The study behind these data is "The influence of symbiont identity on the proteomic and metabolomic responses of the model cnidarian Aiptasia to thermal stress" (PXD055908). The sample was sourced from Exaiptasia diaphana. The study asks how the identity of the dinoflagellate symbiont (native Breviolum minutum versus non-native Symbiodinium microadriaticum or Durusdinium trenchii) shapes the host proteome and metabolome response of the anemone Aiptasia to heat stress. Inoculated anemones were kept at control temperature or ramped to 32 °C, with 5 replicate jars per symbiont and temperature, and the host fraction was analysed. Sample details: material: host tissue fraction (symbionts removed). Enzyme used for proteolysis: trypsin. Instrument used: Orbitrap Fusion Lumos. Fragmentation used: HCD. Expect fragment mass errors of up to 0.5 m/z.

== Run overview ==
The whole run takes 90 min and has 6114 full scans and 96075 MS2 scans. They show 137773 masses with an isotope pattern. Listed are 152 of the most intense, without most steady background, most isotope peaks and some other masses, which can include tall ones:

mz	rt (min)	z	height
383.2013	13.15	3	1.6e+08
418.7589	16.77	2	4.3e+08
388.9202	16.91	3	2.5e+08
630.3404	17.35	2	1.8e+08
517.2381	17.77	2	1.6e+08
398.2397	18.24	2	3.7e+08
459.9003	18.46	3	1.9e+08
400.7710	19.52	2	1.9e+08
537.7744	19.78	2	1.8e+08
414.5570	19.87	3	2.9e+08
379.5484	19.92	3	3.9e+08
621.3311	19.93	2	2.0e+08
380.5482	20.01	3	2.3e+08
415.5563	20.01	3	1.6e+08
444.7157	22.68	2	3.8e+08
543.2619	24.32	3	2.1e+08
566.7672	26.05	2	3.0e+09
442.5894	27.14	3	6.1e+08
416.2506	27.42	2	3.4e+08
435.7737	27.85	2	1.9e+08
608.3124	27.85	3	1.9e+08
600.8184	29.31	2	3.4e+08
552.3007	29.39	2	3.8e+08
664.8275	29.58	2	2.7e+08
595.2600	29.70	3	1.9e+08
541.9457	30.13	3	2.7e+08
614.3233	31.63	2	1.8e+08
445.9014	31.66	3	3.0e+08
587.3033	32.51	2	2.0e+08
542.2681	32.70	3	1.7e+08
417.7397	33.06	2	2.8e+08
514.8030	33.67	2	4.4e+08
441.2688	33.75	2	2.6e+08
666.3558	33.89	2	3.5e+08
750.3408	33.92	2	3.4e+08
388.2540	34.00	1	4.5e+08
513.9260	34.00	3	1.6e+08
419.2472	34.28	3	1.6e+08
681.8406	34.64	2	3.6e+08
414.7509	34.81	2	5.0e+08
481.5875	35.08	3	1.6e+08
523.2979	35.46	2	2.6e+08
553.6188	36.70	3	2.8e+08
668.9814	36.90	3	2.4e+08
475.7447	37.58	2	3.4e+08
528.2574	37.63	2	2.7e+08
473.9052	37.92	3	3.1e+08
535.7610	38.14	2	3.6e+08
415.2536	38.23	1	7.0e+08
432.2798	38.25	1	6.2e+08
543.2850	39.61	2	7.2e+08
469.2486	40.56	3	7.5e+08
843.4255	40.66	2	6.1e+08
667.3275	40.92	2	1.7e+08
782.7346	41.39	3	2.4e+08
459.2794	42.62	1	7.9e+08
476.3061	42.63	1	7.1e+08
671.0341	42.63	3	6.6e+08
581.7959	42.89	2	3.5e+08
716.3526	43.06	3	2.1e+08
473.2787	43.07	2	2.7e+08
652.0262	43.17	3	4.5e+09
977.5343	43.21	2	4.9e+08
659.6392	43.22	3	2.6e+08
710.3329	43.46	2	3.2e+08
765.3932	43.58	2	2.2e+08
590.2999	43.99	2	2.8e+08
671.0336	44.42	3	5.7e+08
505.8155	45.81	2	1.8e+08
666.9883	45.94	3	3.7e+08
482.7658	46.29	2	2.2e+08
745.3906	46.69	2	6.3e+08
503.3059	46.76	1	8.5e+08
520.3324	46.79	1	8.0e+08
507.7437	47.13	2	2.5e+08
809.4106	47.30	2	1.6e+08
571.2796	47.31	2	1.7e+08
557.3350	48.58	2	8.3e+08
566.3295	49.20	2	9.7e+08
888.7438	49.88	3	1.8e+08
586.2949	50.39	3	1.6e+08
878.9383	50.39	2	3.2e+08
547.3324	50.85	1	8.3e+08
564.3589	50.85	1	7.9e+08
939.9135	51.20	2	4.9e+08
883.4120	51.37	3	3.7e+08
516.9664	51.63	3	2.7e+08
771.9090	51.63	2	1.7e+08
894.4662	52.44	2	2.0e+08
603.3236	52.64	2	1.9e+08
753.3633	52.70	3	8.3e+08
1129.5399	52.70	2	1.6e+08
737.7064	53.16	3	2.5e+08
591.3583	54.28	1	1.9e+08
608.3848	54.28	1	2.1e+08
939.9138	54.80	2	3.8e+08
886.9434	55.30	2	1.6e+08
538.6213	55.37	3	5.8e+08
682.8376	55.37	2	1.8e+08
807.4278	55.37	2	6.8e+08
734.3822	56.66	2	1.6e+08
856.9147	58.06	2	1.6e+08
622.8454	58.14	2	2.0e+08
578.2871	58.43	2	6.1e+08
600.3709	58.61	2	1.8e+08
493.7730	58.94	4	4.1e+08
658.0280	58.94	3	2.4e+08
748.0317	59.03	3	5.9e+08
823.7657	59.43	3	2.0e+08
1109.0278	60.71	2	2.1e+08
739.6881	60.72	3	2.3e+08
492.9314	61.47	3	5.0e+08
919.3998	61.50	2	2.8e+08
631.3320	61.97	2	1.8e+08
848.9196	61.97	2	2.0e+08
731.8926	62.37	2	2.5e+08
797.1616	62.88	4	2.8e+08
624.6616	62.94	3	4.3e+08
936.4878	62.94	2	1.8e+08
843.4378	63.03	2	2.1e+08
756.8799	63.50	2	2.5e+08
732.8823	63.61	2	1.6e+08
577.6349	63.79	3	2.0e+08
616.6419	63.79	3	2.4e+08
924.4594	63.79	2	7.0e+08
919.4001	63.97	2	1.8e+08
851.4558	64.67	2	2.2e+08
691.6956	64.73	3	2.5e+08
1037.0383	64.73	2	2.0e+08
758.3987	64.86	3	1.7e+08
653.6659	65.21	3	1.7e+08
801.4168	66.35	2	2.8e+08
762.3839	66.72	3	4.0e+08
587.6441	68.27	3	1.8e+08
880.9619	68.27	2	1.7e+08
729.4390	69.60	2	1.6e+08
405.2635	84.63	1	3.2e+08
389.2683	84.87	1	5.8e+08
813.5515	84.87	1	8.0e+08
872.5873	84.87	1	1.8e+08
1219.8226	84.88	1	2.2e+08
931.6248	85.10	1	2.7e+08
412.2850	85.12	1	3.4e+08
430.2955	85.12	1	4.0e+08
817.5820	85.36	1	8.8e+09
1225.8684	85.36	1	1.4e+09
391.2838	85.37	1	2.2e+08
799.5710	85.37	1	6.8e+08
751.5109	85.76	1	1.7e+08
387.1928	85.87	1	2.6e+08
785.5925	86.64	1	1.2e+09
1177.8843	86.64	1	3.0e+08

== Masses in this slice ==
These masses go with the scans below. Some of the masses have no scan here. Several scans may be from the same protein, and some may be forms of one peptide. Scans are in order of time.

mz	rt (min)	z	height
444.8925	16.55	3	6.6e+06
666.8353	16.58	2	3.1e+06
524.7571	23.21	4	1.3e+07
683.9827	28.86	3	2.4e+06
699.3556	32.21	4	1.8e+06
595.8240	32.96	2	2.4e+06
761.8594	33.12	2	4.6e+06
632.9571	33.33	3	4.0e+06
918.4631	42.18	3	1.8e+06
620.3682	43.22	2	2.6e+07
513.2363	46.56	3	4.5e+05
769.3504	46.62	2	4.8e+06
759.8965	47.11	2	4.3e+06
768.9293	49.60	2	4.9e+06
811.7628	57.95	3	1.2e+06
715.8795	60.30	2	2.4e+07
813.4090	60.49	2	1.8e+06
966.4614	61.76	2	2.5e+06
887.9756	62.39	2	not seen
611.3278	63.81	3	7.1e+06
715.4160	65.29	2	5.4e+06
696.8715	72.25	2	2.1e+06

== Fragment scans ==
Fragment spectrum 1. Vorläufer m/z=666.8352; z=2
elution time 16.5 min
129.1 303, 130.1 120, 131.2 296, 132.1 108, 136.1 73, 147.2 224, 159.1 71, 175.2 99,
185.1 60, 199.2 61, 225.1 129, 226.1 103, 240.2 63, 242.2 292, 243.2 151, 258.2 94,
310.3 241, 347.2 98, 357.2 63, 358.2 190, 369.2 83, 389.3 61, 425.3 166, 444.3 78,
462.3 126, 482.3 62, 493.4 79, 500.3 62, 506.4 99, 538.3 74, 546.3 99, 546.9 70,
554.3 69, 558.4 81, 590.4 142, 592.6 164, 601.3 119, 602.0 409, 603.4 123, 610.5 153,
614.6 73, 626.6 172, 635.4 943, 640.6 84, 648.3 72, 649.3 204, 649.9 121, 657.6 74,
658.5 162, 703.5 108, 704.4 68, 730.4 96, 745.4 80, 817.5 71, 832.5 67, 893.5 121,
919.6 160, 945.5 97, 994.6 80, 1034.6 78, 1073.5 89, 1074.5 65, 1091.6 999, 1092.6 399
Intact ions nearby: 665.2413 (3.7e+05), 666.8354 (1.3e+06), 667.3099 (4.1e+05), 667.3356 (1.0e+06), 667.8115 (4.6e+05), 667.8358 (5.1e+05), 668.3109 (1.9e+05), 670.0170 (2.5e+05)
Peptide call: LQGDSELKDAEK, probability 99%
Fragment assignments: y10 1091.6, y10 M+1 1092.6, y1-H2O 129.1, b2 242.2, y1 147.2, y8 919.6, y11++ 610.5, y5 590.4, b2-NH3 225.1, y4 462.3, y6 703.5, y10++ 546.3, y3 347.2, y2-H2O 258.2, y4-H2O 444.3, y9 1034.6, y7 832.5

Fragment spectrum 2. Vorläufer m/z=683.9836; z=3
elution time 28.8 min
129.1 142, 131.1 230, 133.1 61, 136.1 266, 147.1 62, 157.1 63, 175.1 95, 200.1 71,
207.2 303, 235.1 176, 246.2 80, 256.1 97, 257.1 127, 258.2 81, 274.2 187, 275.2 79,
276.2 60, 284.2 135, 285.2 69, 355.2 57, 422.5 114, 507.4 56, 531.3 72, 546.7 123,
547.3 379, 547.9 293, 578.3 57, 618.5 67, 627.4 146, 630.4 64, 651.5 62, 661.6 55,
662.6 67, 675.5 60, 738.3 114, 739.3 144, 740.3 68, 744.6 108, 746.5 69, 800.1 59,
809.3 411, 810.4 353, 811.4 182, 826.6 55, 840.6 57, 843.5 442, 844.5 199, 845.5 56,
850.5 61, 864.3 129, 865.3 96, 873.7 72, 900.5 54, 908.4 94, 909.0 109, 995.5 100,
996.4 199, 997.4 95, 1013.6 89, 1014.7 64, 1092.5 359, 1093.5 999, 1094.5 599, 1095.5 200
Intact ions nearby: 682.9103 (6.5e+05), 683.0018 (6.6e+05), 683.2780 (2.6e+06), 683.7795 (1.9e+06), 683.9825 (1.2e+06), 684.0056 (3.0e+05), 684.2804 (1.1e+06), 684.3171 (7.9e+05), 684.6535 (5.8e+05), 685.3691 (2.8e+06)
Peptide call: AYAQEDDEDGLPSKNLER, probability 99%
Fragment assignments: y7 843.5, y14++ 809.3, a2 207.2, b10++ 547.9, Y immonium 136.1, y7 M+1 844.5, b2 235.1, y7++ 422.5, y13++ 744.6, y1 175.1, y16++ 908.4, y9 1013.6, y4 531.3, y6 746.5, y9 M+1 1014.7, y1-H2O 157.1, y14-H2O++ 800.1, y9++ 507.4, y7-NH3 826.6

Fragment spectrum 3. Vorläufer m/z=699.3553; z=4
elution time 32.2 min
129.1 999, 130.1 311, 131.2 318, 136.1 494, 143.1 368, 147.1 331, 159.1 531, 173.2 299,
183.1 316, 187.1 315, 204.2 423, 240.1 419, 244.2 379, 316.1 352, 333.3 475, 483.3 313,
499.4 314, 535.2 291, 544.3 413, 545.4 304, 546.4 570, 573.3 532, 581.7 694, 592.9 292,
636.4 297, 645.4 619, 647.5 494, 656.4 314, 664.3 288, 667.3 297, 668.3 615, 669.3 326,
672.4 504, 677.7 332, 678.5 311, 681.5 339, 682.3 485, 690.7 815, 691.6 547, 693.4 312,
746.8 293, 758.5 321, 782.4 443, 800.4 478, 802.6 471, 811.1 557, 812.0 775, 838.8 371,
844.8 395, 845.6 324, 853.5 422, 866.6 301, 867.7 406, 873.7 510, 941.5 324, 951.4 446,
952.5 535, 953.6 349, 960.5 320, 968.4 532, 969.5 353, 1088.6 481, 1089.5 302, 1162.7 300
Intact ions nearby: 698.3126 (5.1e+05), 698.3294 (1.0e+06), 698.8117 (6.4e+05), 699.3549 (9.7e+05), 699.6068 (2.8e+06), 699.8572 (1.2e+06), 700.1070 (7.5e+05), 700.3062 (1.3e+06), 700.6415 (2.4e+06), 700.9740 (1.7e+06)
Peptide call: none found

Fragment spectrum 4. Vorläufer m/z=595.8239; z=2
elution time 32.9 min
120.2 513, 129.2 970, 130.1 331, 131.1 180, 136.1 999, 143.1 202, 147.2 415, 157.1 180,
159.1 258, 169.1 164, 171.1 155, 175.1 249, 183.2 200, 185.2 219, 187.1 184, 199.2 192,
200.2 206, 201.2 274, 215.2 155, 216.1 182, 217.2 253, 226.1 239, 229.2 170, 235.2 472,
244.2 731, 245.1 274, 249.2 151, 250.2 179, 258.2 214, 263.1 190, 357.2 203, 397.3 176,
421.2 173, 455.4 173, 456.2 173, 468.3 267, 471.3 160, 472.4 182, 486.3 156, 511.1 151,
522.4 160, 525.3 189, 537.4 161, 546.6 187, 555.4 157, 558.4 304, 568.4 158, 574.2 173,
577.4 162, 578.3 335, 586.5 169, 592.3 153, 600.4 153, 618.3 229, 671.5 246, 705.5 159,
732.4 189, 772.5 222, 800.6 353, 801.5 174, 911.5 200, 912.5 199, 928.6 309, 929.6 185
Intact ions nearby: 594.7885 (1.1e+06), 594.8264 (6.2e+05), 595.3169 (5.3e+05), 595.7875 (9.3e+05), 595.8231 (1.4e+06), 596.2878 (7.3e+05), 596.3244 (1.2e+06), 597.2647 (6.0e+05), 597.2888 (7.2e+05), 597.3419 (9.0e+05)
Peptide call: VYQELSNIPK, probability 99%
Fragment assignments: Y immonium 136.1, y1-H2O 129.2, y2 244.2, a2 235.2, y1 147.2, y7 800.6, y8 928.6, y5 558.4, y6 671.5, y2-H2O 226.1, y3 357.2, y8-NH3 911.5, b2 263.1, y9++ 546.6, y7 M+1 801.5, y4 471.3

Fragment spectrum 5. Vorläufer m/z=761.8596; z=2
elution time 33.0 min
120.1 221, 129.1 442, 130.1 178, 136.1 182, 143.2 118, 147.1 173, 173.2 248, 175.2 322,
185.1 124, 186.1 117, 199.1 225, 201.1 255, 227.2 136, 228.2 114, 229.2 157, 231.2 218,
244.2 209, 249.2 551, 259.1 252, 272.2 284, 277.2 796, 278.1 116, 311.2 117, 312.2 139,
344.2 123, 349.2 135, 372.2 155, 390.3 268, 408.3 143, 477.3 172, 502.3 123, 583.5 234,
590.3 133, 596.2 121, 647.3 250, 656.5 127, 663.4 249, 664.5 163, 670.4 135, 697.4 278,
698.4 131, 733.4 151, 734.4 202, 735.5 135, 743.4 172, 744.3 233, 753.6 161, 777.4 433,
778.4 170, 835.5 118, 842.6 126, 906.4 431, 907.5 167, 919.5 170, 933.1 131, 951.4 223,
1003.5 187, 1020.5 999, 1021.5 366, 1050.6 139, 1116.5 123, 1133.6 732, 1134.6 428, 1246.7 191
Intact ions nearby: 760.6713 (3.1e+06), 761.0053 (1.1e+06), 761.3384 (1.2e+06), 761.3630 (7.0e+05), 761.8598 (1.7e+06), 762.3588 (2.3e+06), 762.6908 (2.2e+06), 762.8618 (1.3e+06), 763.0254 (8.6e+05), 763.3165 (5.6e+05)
Peptide call: EFILNENGEQSSR, probability 99%
Fragment assignments: y9 1020.5, b2 277.2, y10 1133.6, a2 249.2, y7 777.4, y8 906.4, y10 M+1 1134.6, y9 M+1 1021.5, y1 175.2, y12++ 697.4, b3 390.3, b2-H2O 259.1, y6 663.4, F immonium 120.1, y2-H2O 244.2, y11 1246.7, y9-NH3 1003.5, y4 477.3, y7 M+1 778.4, y8 M+1 907.5, b3-H2O 372.2, y3 349.2, y10-NH3 1116.5

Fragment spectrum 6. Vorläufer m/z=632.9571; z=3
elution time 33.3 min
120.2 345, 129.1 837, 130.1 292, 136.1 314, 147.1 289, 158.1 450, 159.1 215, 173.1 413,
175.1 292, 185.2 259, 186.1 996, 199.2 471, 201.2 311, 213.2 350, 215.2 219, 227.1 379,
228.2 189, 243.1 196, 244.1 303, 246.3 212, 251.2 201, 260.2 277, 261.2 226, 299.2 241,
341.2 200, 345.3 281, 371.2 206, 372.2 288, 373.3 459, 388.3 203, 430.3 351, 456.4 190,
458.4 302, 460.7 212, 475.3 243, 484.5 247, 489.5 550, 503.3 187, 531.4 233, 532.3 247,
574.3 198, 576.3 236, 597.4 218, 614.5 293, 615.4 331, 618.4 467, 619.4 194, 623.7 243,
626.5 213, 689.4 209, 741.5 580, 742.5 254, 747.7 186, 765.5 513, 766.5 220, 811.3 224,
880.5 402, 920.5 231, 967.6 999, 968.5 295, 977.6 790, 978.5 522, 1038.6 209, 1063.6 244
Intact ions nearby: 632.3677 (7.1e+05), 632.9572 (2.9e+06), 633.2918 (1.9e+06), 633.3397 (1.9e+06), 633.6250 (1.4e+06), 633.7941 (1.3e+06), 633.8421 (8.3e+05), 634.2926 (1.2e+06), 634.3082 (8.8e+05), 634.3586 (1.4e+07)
Peptide call: AC(cam)KDTQTDPDFC(cam)IVAR, probability 99%
Fragment assignments: y8 977.6, y8++ 489.5, y8 M+1 978.5, y6 765.5, y5 618.4, y7 880.5, F immonium 120.2, y4 458.4, y1 175.1, y3 345.3, b4 475.3, b5 576.3, b8 920.5, y6 M+1 766.5, y10++ 597.4, y2 246.3, b8++ 460.7, y5 M+1 619.4

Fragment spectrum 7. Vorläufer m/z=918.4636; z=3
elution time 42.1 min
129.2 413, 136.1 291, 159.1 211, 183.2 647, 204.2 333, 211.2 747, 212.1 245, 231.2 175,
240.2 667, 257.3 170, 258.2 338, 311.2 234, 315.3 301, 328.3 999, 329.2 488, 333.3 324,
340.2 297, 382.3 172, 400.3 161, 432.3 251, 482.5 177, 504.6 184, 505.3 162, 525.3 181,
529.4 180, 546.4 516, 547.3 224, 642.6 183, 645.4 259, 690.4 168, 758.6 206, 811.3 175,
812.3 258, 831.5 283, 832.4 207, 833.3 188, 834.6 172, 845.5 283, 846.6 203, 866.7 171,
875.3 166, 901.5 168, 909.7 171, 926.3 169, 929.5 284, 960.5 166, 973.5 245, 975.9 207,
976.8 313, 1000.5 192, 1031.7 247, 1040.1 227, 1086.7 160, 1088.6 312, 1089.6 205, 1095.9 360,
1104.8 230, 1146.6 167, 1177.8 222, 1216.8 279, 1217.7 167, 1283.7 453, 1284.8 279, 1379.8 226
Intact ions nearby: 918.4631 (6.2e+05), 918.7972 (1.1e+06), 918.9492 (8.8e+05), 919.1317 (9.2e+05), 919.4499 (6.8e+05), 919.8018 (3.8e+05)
Peptide call: ASVAAM(ox)QQTTQQIYKDQSLVNVEGK, probability 99%
Fragment assignments: b3-H2O 240.2, y5 546.4, y1-H2O 129.2, b3 258.2, y2 204.2, y3 333.3, y10 1088.6, y3-H2O 315.3, Y immonium 136.1, y8 845.5, y11 1216.8, y6 645.4, y4 432.3, y9 973.5, b4-H2O 311.2, b20++ 1104.8, y18++ 1040.1, y12 1379.8, y20++ 1177.8, b2 159.1, y7 758.6, y10 M+1 1089.6, y5-NH3 or b6-H2O 529.4, y14++ 811.3, b5-H2O 382.3, y12++ 690.4, y11 M+1 1217.7, y15++ 875.3, b5 400.3

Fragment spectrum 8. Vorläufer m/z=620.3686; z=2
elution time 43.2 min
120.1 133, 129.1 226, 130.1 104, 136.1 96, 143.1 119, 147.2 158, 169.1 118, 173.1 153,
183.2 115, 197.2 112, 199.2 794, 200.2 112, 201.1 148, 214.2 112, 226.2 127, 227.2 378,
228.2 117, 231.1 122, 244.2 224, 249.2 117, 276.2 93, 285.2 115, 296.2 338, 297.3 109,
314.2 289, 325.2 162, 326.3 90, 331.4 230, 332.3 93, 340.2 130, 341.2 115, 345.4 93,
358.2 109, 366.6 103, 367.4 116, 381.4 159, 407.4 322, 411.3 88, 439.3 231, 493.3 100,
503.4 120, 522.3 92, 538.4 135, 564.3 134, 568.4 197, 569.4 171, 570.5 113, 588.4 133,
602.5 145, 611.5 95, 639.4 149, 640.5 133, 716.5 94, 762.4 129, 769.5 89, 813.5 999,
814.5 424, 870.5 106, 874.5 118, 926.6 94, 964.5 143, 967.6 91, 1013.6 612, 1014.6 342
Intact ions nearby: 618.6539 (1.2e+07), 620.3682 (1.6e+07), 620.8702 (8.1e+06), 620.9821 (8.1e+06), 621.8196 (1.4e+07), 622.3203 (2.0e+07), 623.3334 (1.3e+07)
Peptide call: LISLPQNVVEK, probability 99%
Fragment assignments: y7 813.5, a2 199.2, y9 1013.6, y7 M+1 814.5, b2 227.2, y9 M+1 1014.6, b3-H2O 296.2, y7++ 407.4, b3 314.2, y1-H2O 129.1, y1 147.2, b9 964.5, y5 588.4, y3-NH3 358.2, p-H2O++ 611.5, y6 716.5, y8 926.6, y2 276.2

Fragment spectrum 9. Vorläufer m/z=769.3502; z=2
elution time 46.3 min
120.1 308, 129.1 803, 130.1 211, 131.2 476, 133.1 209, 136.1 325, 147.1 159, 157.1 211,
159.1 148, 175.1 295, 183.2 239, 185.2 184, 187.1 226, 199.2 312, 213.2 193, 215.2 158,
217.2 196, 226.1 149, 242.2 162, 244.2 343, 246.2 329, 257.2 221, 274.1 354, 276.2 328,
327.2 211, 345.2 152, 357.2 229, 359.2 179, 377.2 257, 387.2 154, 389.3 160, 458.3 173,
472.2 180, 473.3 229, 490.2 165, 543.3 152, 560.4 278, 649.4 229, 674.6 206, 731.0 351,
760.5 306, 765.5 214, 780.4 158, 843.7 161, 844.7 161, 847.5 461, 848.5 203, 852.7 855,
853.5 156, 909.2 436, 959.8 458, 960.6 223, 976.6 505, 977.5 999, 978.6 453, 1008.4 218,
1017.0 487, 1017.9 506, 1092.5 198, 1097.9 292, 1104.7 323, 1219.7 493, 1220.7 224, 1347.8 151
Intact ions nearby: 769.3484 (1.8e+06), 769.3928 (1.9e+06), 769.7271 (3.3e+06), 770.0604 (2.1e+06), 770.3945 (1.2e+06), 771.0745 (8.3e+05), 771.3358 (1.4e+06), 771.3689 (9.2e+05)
Compared with scan 6, the neutral mass is about 359.16 Da lighter. The peaks in common include that scan's y1, y2, y4, y6 and y8. Moved by the same mass: scan 6's b5 to 217.2 (b2 here).
Peptide call: DTQTDPDFC(cam)IVAR, probability 98%
Fragment assignments: y8 977.5, y8 M+1 978.6, y2 246.2, b2-H2O 199.2, F immonium 120.1, p-H2O++ 760.5, y1 175.1, y6 765.5, y1-H2O 157.1, b3-H2O or y3-H2O 327.2, y9 1092.5, b2 217.2, y4 458.3, b5-H2O 543.3, y3 or b3 345.2

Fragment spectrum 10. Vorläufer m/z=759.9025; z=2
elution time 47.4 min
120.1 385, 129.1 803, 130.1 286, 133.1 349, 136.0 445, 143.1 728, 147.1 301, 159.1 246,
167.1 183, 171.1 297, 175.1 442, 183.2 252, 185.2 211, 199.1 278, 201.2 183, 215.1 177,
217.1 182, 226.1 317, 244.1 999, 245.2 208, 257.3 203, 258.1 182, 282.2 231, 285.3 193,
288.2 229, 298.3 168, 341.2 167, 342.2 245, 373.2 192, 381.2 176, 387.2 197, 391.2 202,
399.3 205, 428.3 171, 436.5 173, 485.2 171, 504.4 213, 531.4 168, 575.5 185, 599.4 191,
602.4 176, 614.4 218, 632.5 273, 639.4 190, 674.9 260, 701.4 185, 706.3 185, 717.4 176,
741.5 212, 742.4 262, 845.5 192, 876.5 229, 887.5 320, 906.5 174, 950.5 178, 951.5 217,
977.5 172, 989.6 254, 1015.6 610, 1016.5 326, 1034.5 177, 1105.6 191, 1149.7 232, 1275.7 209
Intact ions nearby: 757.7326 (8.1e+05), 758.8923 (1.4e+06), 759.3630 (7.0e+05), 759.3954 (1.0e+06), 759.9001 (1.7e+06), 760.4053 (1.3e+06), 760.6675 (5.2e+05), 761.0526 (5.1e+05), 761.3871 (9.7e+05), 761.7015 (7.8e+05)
Peptide call: GIAGAC(cam)LEDKLFPK, probability 99%
Fragment assignments: y2 244.1, y1-H2O 129.1, a2 143.1, b10 1015.6, F immonium 120.1, b10 M+1 1016.5, b9 887.5, y1 147.1, b2 171.1, y5 632.5, y12++ 674.9, y8 989.6, a5 342.2, y9 1149.7, y7 876.5, y5-H2O 614.4, y4 504.4, b12 1275.7, y3 391.2, y3-H2O 373.2, y11++ 639.4, y9++ 575.5

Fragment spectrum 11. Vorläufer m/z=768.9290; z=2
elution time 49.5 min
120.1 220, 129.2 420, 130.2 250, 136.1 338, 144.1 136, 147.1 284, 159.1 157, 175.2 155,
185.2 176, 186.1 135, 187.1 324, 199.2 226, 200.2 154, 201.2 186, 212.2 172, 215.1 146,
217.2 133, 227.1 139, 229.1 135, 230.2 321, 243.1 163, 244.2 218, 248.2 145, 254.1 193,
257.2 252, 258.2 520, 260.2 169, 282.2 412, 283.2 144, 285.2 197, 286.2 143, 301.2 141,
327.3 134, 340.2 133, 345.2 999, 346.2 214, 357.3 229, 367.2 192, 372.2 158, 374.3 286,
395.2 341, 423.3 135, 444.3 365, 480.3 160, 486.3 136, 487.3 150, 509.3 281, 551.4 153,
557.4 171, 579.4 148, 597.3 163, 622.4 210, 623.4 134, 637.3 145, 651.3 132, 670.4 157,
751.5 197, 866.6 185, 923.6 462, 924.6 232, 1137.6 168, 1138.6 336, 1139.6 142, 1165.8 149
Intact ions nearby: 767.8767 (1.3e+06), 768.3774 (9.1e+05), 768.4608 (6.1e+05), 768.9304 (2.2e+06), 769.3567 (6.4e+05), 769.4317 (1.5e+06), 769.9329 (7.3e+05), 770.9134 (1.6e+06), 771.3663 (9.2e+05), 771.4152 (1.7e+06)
Peptide call: AWNNQGPVIIVPTK, probability 99%
Fragment assignments: y3 345.2, b2 258.2, y9 923.6, y1-H2O 129.2, y4 444.3, a2 230.2, y1 147.1, y9 M+1 924.6, y7-H2O 751.5, y8 866.6, y5 557.4, b5-NH3 597.3, b3 372.2, W immonium 159.1, y6 670.4, y11 1165.8, y2 248.2, b4 486.3, y3-H2O 327.3

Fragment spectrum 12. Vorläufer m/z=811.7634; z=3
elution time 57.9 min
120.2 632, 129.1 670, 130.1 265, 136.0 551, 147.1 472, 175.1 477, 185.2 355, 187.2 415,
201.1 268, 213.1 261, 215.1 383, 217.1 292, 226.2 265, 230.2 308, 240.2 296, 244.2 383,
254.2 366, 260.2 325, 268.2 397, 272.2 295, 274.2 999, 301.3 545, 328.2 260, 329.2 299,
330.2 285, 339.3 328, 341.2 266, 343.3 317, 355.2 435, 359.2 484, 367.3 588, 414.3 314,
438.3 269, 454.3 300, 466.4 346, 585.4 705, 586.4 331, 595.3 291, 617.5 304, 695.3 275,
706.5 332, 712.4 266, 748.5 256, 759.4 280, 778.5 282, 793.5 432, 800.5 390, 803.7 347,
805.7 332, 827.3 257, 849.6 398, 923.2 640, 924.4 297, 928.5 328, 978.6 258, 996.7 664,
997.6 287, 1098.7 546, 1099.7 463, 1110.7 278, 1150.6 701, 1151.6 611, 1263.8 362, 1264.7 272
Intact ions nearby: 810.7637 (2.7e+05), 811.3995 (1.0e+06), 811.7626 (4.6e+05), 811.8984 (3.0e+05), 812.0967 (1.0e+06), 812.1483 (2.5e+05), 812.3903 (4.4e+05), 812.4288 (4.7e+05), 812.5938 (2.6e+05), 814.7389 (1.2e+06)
Peptide call: LTGAVFFENQDIGIQSKPVDVR, probability 99%
Fragment assignments: y2 274.2, y5 585.4, y17++ 996.7, y16++ 923.2, F immonium 120.2, y10 1098.7, y1 175.1, y10 M+1 1099.7, a2 187.2, y15++ 849.6, y7 800.5, b2 215.1, a3 244.2, b3-H2O 254.2, y5 M+1 586.4, y8 928.5, b4 343.3, b3 272.2

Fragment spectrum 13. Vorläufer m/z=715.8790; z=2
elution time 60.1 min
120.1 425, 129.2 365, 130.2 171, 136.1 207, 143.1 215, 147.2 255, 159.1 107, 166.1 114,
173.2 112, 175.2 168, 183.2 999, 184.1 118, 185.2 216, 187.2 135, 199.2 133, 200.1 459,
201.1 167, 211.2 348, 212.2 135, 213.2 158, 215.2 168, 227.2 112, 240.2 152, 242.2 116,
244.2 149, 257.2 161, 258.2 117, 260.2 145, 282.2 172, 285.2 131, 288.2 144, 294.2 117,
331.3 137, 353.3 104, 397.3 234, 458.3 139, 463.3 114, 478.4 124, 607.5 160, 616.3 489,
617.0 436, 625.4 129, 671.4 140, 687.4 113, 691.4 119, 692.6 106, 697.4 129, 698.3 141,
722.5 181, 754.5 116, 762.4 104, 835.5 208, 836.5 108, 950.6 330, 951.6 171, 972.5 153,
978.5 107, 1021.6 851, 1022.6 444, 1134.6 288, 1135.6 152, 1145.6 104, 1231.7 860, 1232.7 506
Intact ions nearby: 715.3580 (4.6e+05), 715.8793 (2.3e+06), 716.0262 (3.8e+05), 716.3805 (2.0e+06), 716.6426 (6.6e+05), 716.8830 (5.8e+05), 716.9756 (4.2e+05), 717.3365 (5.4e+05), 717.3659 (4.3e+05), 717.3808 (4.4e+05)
Peptide call: AQPLADIDEFALK, probability 99%
Fragment assignments: b2-NH3 183.2, y11 1231.7, y9 1021.6, y11 M+1 1232.7, y11++ 616.3, b2 200.1, y9 M+1 1022.6, F immonium 120.1, y1-H2O 129.2, y8 950.6, y10 1134.6, y1 147.2, y7 835.5, y6 722.5, y8 M+1 951.6, y5 607.5, y10 M+1 1135.6, y2 260.2, y3 331.3, y4 478.4, b7-H2O 691.4, y2-H2O 242.2, b5-H2O 463.3, y7 M+1 836.5

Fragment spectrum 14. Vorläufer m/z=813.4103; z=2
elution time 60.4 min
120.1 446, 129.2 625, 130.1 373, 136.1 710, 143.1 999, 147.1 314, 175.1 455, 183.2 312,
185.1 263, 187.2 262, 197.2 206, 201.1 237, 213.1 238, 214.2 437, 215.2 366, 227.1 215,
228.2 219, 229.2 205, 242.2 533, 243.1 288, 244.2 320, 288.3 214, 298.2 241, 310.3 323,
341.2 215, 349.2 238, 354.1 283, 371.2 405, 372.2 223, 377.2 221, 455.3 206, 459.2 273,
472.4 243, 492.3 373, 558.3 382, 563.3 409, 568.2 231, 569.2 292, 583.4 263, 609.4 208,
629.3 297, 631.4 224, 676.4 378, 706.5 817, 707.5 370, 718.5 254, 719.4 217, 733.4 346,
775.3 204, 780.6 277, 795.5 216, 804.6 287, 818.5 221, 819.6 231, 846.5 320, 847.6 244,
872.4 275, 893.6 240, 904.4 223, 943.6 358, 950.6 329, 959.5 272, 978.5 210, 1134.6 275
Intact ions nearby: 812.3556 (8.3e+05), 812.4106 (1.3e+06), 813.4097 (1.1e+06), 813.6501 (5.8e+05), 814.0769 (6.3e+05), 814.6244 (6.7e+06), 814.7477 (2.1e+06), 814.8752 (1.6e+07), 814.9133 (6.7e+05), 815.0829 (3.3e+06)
Peptide call: (pyro)-QAGHDALGIIVEEYK, probability 99%
Fragment assignments: Y immonium 136.1, y1-H2O 129.2, b6 563.3, b7 676.4, b5 492.3, b8 733.4, y8 950.6, y2 310.3, b9 846.5, y1 147.1, b2 183.2, p-H2O++ 804.6, y6 780.6, y10 1134.6, b10 959.5, y7 893.6, a4 349.2, y10++ or y4 568.2, b4 377.2, a9 818.5

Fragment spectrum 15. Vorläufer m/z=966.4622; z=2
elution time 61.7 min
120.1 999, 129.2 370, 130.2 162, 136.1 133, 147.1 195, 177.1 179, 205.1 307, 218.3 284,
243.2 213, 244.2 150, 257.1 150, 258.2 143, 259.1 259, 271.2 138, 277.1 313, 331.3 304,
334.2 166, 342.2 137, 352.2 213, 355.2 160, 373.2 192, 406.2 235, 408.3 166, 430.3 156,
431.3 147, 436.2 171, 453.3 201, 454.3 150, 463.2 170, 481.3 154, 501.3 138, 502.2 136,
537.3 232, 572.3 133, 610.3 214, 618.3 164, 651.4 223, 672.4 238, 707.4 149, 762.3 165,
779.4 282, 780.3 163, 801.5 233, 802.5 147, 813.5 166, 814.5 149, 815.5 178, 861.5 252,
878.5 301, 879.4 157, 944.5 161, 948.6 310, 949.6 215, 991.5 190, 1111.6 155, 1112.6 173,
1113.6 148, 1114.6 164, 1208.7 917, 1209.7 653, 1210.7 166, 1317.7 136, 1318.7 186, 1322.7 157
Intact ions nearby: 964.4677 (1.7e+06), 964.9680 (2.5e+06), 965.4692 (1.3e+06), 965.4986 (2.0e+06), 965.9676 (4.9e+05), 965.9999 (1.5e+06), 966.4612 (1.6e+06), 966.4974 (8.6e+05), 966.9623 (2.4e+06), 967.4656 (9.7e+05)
Peptide call: FGFEENPYFENQVIAK, probability 99%
Fragment assignments: y10 1208.7, y10 M+1 1209.7, y1-H2O 129.2, y8 948.6, b2 205.1, y3 331.3, y2 218.3, y6 672.4, y7 801.5, y8 M+1 949.6, b5 610.3, b3 352.2, a4 453.3, y1 147.1, a2 177.1, b4-H2O 463.2, b3-H2O 334.2, y11 1322.7, y4 430.3, y9 1111.6, b4 481.3, b6-NH3 707.4, y7 M+1 802.5, Y immonium 136.1

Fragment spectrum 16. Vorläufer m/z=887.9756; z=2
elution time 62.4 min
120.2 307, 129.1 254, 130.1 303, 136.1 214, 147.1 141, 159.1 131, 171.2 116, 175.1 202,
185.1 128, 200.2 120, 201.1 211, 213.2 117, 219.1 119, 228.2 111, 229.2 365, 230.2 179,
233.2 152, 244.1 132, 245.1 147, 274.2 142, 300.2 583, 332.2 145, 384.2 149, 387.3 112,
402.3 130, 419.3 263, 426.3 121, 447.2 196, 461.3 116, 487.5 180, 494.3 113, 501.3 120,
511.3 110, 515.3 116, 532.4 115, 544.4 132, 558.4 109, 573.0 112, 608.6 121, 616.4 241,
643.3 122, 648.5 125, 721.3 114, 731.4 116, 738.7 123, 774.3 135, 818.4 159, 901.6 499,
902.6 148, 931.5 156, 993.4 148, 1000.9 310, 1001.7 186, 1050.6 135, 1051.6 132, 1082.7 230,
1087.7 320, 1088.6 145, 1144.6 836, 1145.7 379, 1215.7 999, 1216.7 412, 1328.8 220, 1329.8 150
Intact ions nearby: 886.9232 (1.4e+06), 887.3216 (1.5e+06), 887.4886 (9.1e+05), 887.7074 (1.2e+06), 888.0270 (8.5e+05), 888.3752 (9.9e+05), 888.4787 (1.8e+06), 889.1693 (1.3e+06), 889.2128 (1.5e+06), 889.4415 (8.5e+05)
Peptide call: VEAFIAGWGLDEALKR, probability 99%
Fragment assignments: y11 1215.7, y10 1144.6, b3 300.2, y8 901.6, y11 M+1 1216.7, y10 M+1 1145.7, b2 229.2, y9 1087.7, F immonium 120.2, a4 419.3, y5 616.4, y12 1328.8, a2 201.1, y1 175.1, b4 447.2, y4 487.5, b9 931.5, y12 M+1 1329.8, y8 M+1 902.6, y9 M+1 1088.6, y14++ 774.3, y9++ 544.4, W immonium 159.1, y13++ 738.7, y11++ 608.6, y6 731.4, a5 532.4, y10++ 573.0

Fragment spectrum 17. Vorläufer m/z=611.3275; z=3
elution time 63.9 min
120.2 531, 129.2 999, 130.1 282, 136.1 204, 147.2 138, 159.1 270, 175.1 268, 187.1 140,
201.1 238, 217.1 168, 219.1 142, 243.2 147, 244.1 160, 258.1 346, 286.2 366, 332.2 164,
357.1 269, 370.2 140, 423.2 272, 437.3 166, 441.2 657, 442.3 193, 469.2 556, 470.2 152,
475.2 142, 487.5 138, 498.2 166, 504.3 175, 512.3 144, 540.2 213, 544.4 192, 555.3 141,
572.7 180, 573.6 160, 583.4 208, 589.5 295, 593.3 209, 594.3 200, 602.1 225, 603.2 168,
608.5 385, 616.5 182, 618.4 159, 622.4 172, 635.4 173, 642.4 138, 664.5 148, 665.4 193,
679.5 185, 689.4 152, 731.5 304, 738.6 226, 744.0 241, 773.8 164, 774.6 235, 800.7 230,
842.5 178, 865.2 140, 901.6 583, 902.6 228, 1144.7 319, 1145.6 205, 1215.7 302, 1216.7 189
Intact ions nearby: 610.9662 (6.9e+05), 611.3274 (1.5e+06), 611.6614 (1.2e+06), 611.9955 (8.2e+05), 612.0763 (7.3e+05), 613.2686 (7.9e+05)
Relative to scan 16, the neutral mass is about 57.02 Da heavier. The peaks in common include scan 16's y5, y6, y8, y9++, y10, y11, y11++ and y13++. Shifted by that mass: scan 16's b2 to 286.2, b3 to 357.1, b4 to 504.3.
Peptide call: (cam)-VEAFIAGWGLDEALKR, probability 55% or VE(cam)AFIAGWGLDEALKR, probability 15%
The peaks do not settle the modification site.
Fragment assignments under the best match: a1 129.2, y8 901.6, F immonium 120.2, y11++ 608.5, b2 286.2, a2 258.1, y10 1144.7, y6 731.5, y11 1215.7, W immonium 159.1, b3 357.1, y1 175.1, y8 M+1 902.6, y13++ 738.6, y10 M+1 1145.6, y9++ 544.4, y5 616.5, b4 504.3, b12-H2O++ 664.5, y4 487.5

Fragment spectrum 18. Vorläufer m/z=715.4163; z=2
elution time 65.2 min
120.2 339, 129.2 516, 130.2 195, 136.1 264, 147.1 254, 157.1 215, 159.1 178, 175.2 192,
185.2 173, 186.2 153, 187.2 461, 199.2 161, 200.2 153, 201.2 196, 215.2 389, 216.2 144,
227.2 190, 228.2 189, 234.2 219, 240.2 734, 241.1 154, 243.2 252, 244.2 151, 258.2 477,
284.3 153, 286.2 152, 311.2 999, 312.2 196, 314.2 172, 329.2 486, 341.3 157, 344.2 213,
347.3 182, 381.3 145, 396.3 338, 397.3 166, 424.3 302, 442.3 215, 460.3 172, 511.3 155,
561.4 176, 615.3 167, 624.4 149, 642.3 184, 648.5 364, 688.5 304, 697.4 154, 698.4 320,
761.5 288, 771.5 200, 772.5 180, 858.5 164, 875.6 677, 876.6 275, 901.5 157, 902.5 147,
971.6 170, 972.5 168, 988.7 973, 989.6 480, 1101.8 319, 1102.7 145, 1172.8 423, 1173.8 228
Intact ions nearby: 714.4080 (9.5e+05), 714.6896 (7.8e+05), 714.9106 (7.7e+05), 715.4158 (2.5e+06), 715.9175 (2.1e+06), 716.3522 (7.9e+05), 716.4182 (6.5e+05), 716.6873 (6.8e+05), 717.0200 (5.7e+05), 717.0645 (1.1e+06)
Peptide call: EQAILNLSTLLSK, probability 99%
Fragment assignments: b3-H2O 311.2, y9 988.7, b2-H2O 240.2, y8 875.6, y1-H2O 129.2, b3 329.2, y9 M+1 989.6, b2 258.2, y11 1172.8, y6 648.5, y10 1101.8, b4-H2O 424.3, y7 761.5, y8 M+1 876.6, y1 147.1, y11 M+1 1173.8, y2 234.2, b4 442.3, y3 347.3, y5 561.4, y4 460.3, y9-NH3 971.6, y8-NH3 858.5, y10 M+1 1102.7, y7++ 381.3

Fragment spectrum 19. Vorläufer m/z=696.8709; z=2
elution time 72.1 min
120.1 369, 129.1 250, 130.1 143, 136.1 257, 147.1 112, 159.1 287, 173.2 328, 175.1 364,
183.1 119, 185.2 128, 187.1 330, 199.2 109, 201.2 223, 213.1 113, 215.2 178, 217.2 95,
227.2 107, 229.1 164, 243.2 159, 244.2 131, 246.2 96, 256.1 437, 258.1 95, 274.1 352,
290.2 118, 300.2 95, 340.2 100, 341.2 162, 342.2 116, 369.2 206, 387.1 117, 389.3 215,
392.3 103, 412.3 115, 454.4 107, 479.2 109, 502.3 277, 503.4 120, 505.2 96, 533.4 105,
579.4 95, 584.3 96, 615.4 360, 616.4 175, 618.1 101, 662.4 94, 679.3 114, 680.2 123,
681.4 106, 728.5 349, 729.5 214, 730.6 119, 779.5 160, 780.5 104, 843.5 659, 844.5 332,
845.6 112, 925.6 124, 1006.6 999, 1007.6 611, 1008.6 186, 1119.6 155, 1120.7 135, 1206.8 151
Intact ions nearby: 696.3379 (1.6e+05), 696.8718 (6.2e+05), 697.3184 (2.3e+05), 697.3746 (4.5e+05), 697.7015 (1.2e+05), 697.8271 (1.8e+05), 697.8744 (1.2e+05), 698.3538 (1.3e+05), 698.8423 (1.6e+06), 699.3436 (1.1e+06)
Peptide call: DASLYDILLVDR, probability 99%
Fragment assignments: y8 1006.6, y7 843.5, y8 M+1 1007.6, b3-H2O 256.1, y1 175.1, y5 615.4, b3 274.1, y6 728.5, y7 M+1 844.5, b2 187.1, a2 159.1, y4 502.3, Y immonium 136.1, y3 389.3, y6 M+1 729.5, b4-H2O 369.2, y5 M+1 616.4, y9 1119.6, y10 1206.8, y9 M+1 1120.7, y4 M+1 503.4, y2 290.2, b4 387.1, a3 246.2

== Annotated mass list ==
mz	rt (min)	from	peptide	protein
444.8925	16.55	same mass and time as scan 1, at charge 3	LQGDSELKDAEK	phosphoenolpyruvate mutase (A0A913Y5X4)
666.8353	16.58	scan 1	LQGDSELKDAEK	phosphoenolpyruvate mutase (A0A913Y5X4)
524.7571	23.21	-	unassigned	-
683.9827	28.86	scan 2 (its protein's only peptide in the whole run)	AYAQEDDEDGLPSKNLER	RRM domain-containing protein (A0A913XXL6) (rests on one peptide)
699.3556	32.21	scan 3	unassigned	-
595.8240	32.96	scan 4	VYQELSNIPK	PCI domain-containing protein (A0A913WWE7)
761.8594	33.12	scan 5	EFILNENGEQSSR	Protein SET (A0A913XME7)
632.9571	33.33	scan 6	AC(cam)KDTQTDPDFC(cam)IVAR	phosphoenolpyruvate mutase (A0A913Y5X4)
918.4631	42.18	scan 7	ASVAAM(ox)QQTTQQIYKDQSLVNVEGK	phosphoenolpyruvate mutase (A0A913Y5X4)
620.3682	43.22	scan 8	LISLPQNVVEK	PCI domain-containing protein (A0A913WWE7)
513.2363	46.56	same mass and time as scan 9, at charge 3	DTQTDPDFC(cam)IVAR	phosphoenolpyruvate mutase (A0A913Y5X4)
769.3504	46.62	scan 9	DTQTDPDFC(cam)IVAR	phosphoenolpyruvate mutase (A0A913Y5X4)
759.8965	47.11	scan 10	GIAGAC(cam)LEDKLFPK	phosphoenolpyruvate mutase (A0A913Y5X4)
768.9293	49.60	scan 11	AWNNQGPVIIVPTK	phosphoenolpyruvate mutase (A0A913Y5X4)
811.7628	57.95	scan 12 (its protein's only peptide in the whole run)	LTGAVFFENQDIGIQSKPVDVR	Fibronectin type-III domain-containing protein (A0A913XDG4) (rests on one peptide)
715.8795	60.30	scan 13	AQPLADIDEFALK	phosphoenolpyruvate mutase (A0A913Y5X4)
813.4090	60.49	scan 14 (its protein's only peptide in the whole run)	(pyro)-QAGHDALGIIVEEYK	Coiled-coil domain-containing protein 91 (A0A913XZM5) (rests on one peptide)
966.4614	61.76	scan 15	FGFEENPYFENQVIAK	Protein SET (A0A913XME7)
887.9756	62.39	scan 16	VEAFIAGWGLDEALKR	phosphoenolpyruvate mutase (A0A913Y5X4)
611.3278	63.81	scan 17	(cam)-VEAFIAGWGLDEALKR (uncertain)	phosphoenolpyruvate mutase (A0A913Y5X4), if the peptide is right
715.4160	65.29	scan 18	EQAILNLSTLLSK	PCI domain-containing protein (A0A913WWE7)
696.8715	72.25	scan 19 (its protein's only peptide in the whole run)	DASLYDILLVDR	J domain-containing protein (A0A913XVW9) (rests on one peptide)

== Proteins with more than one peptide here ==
- Scans 1, 6, 7, 9, 10, 11, 13 and 16: 8 peptides of phosphoenolpyruvate mutase (A0A913Y5X4). These scans cover residues 132-145, 154-166, 169-200, 230-243, 269-293 and 303-314 of its 320 residues. Scan 17 may belong here too.
- Scans 4, 8 and 18: 3 peptides of PCI domain-containing protein (A0A913WWE7). These scans cover residues 55-67, 184-193 and 360-370 of its 429 residues.
- Scans 5 and 15: 2 peptides of Protein SET (A0A913XME7). These scans cover residues 124-152 of its 369 residues.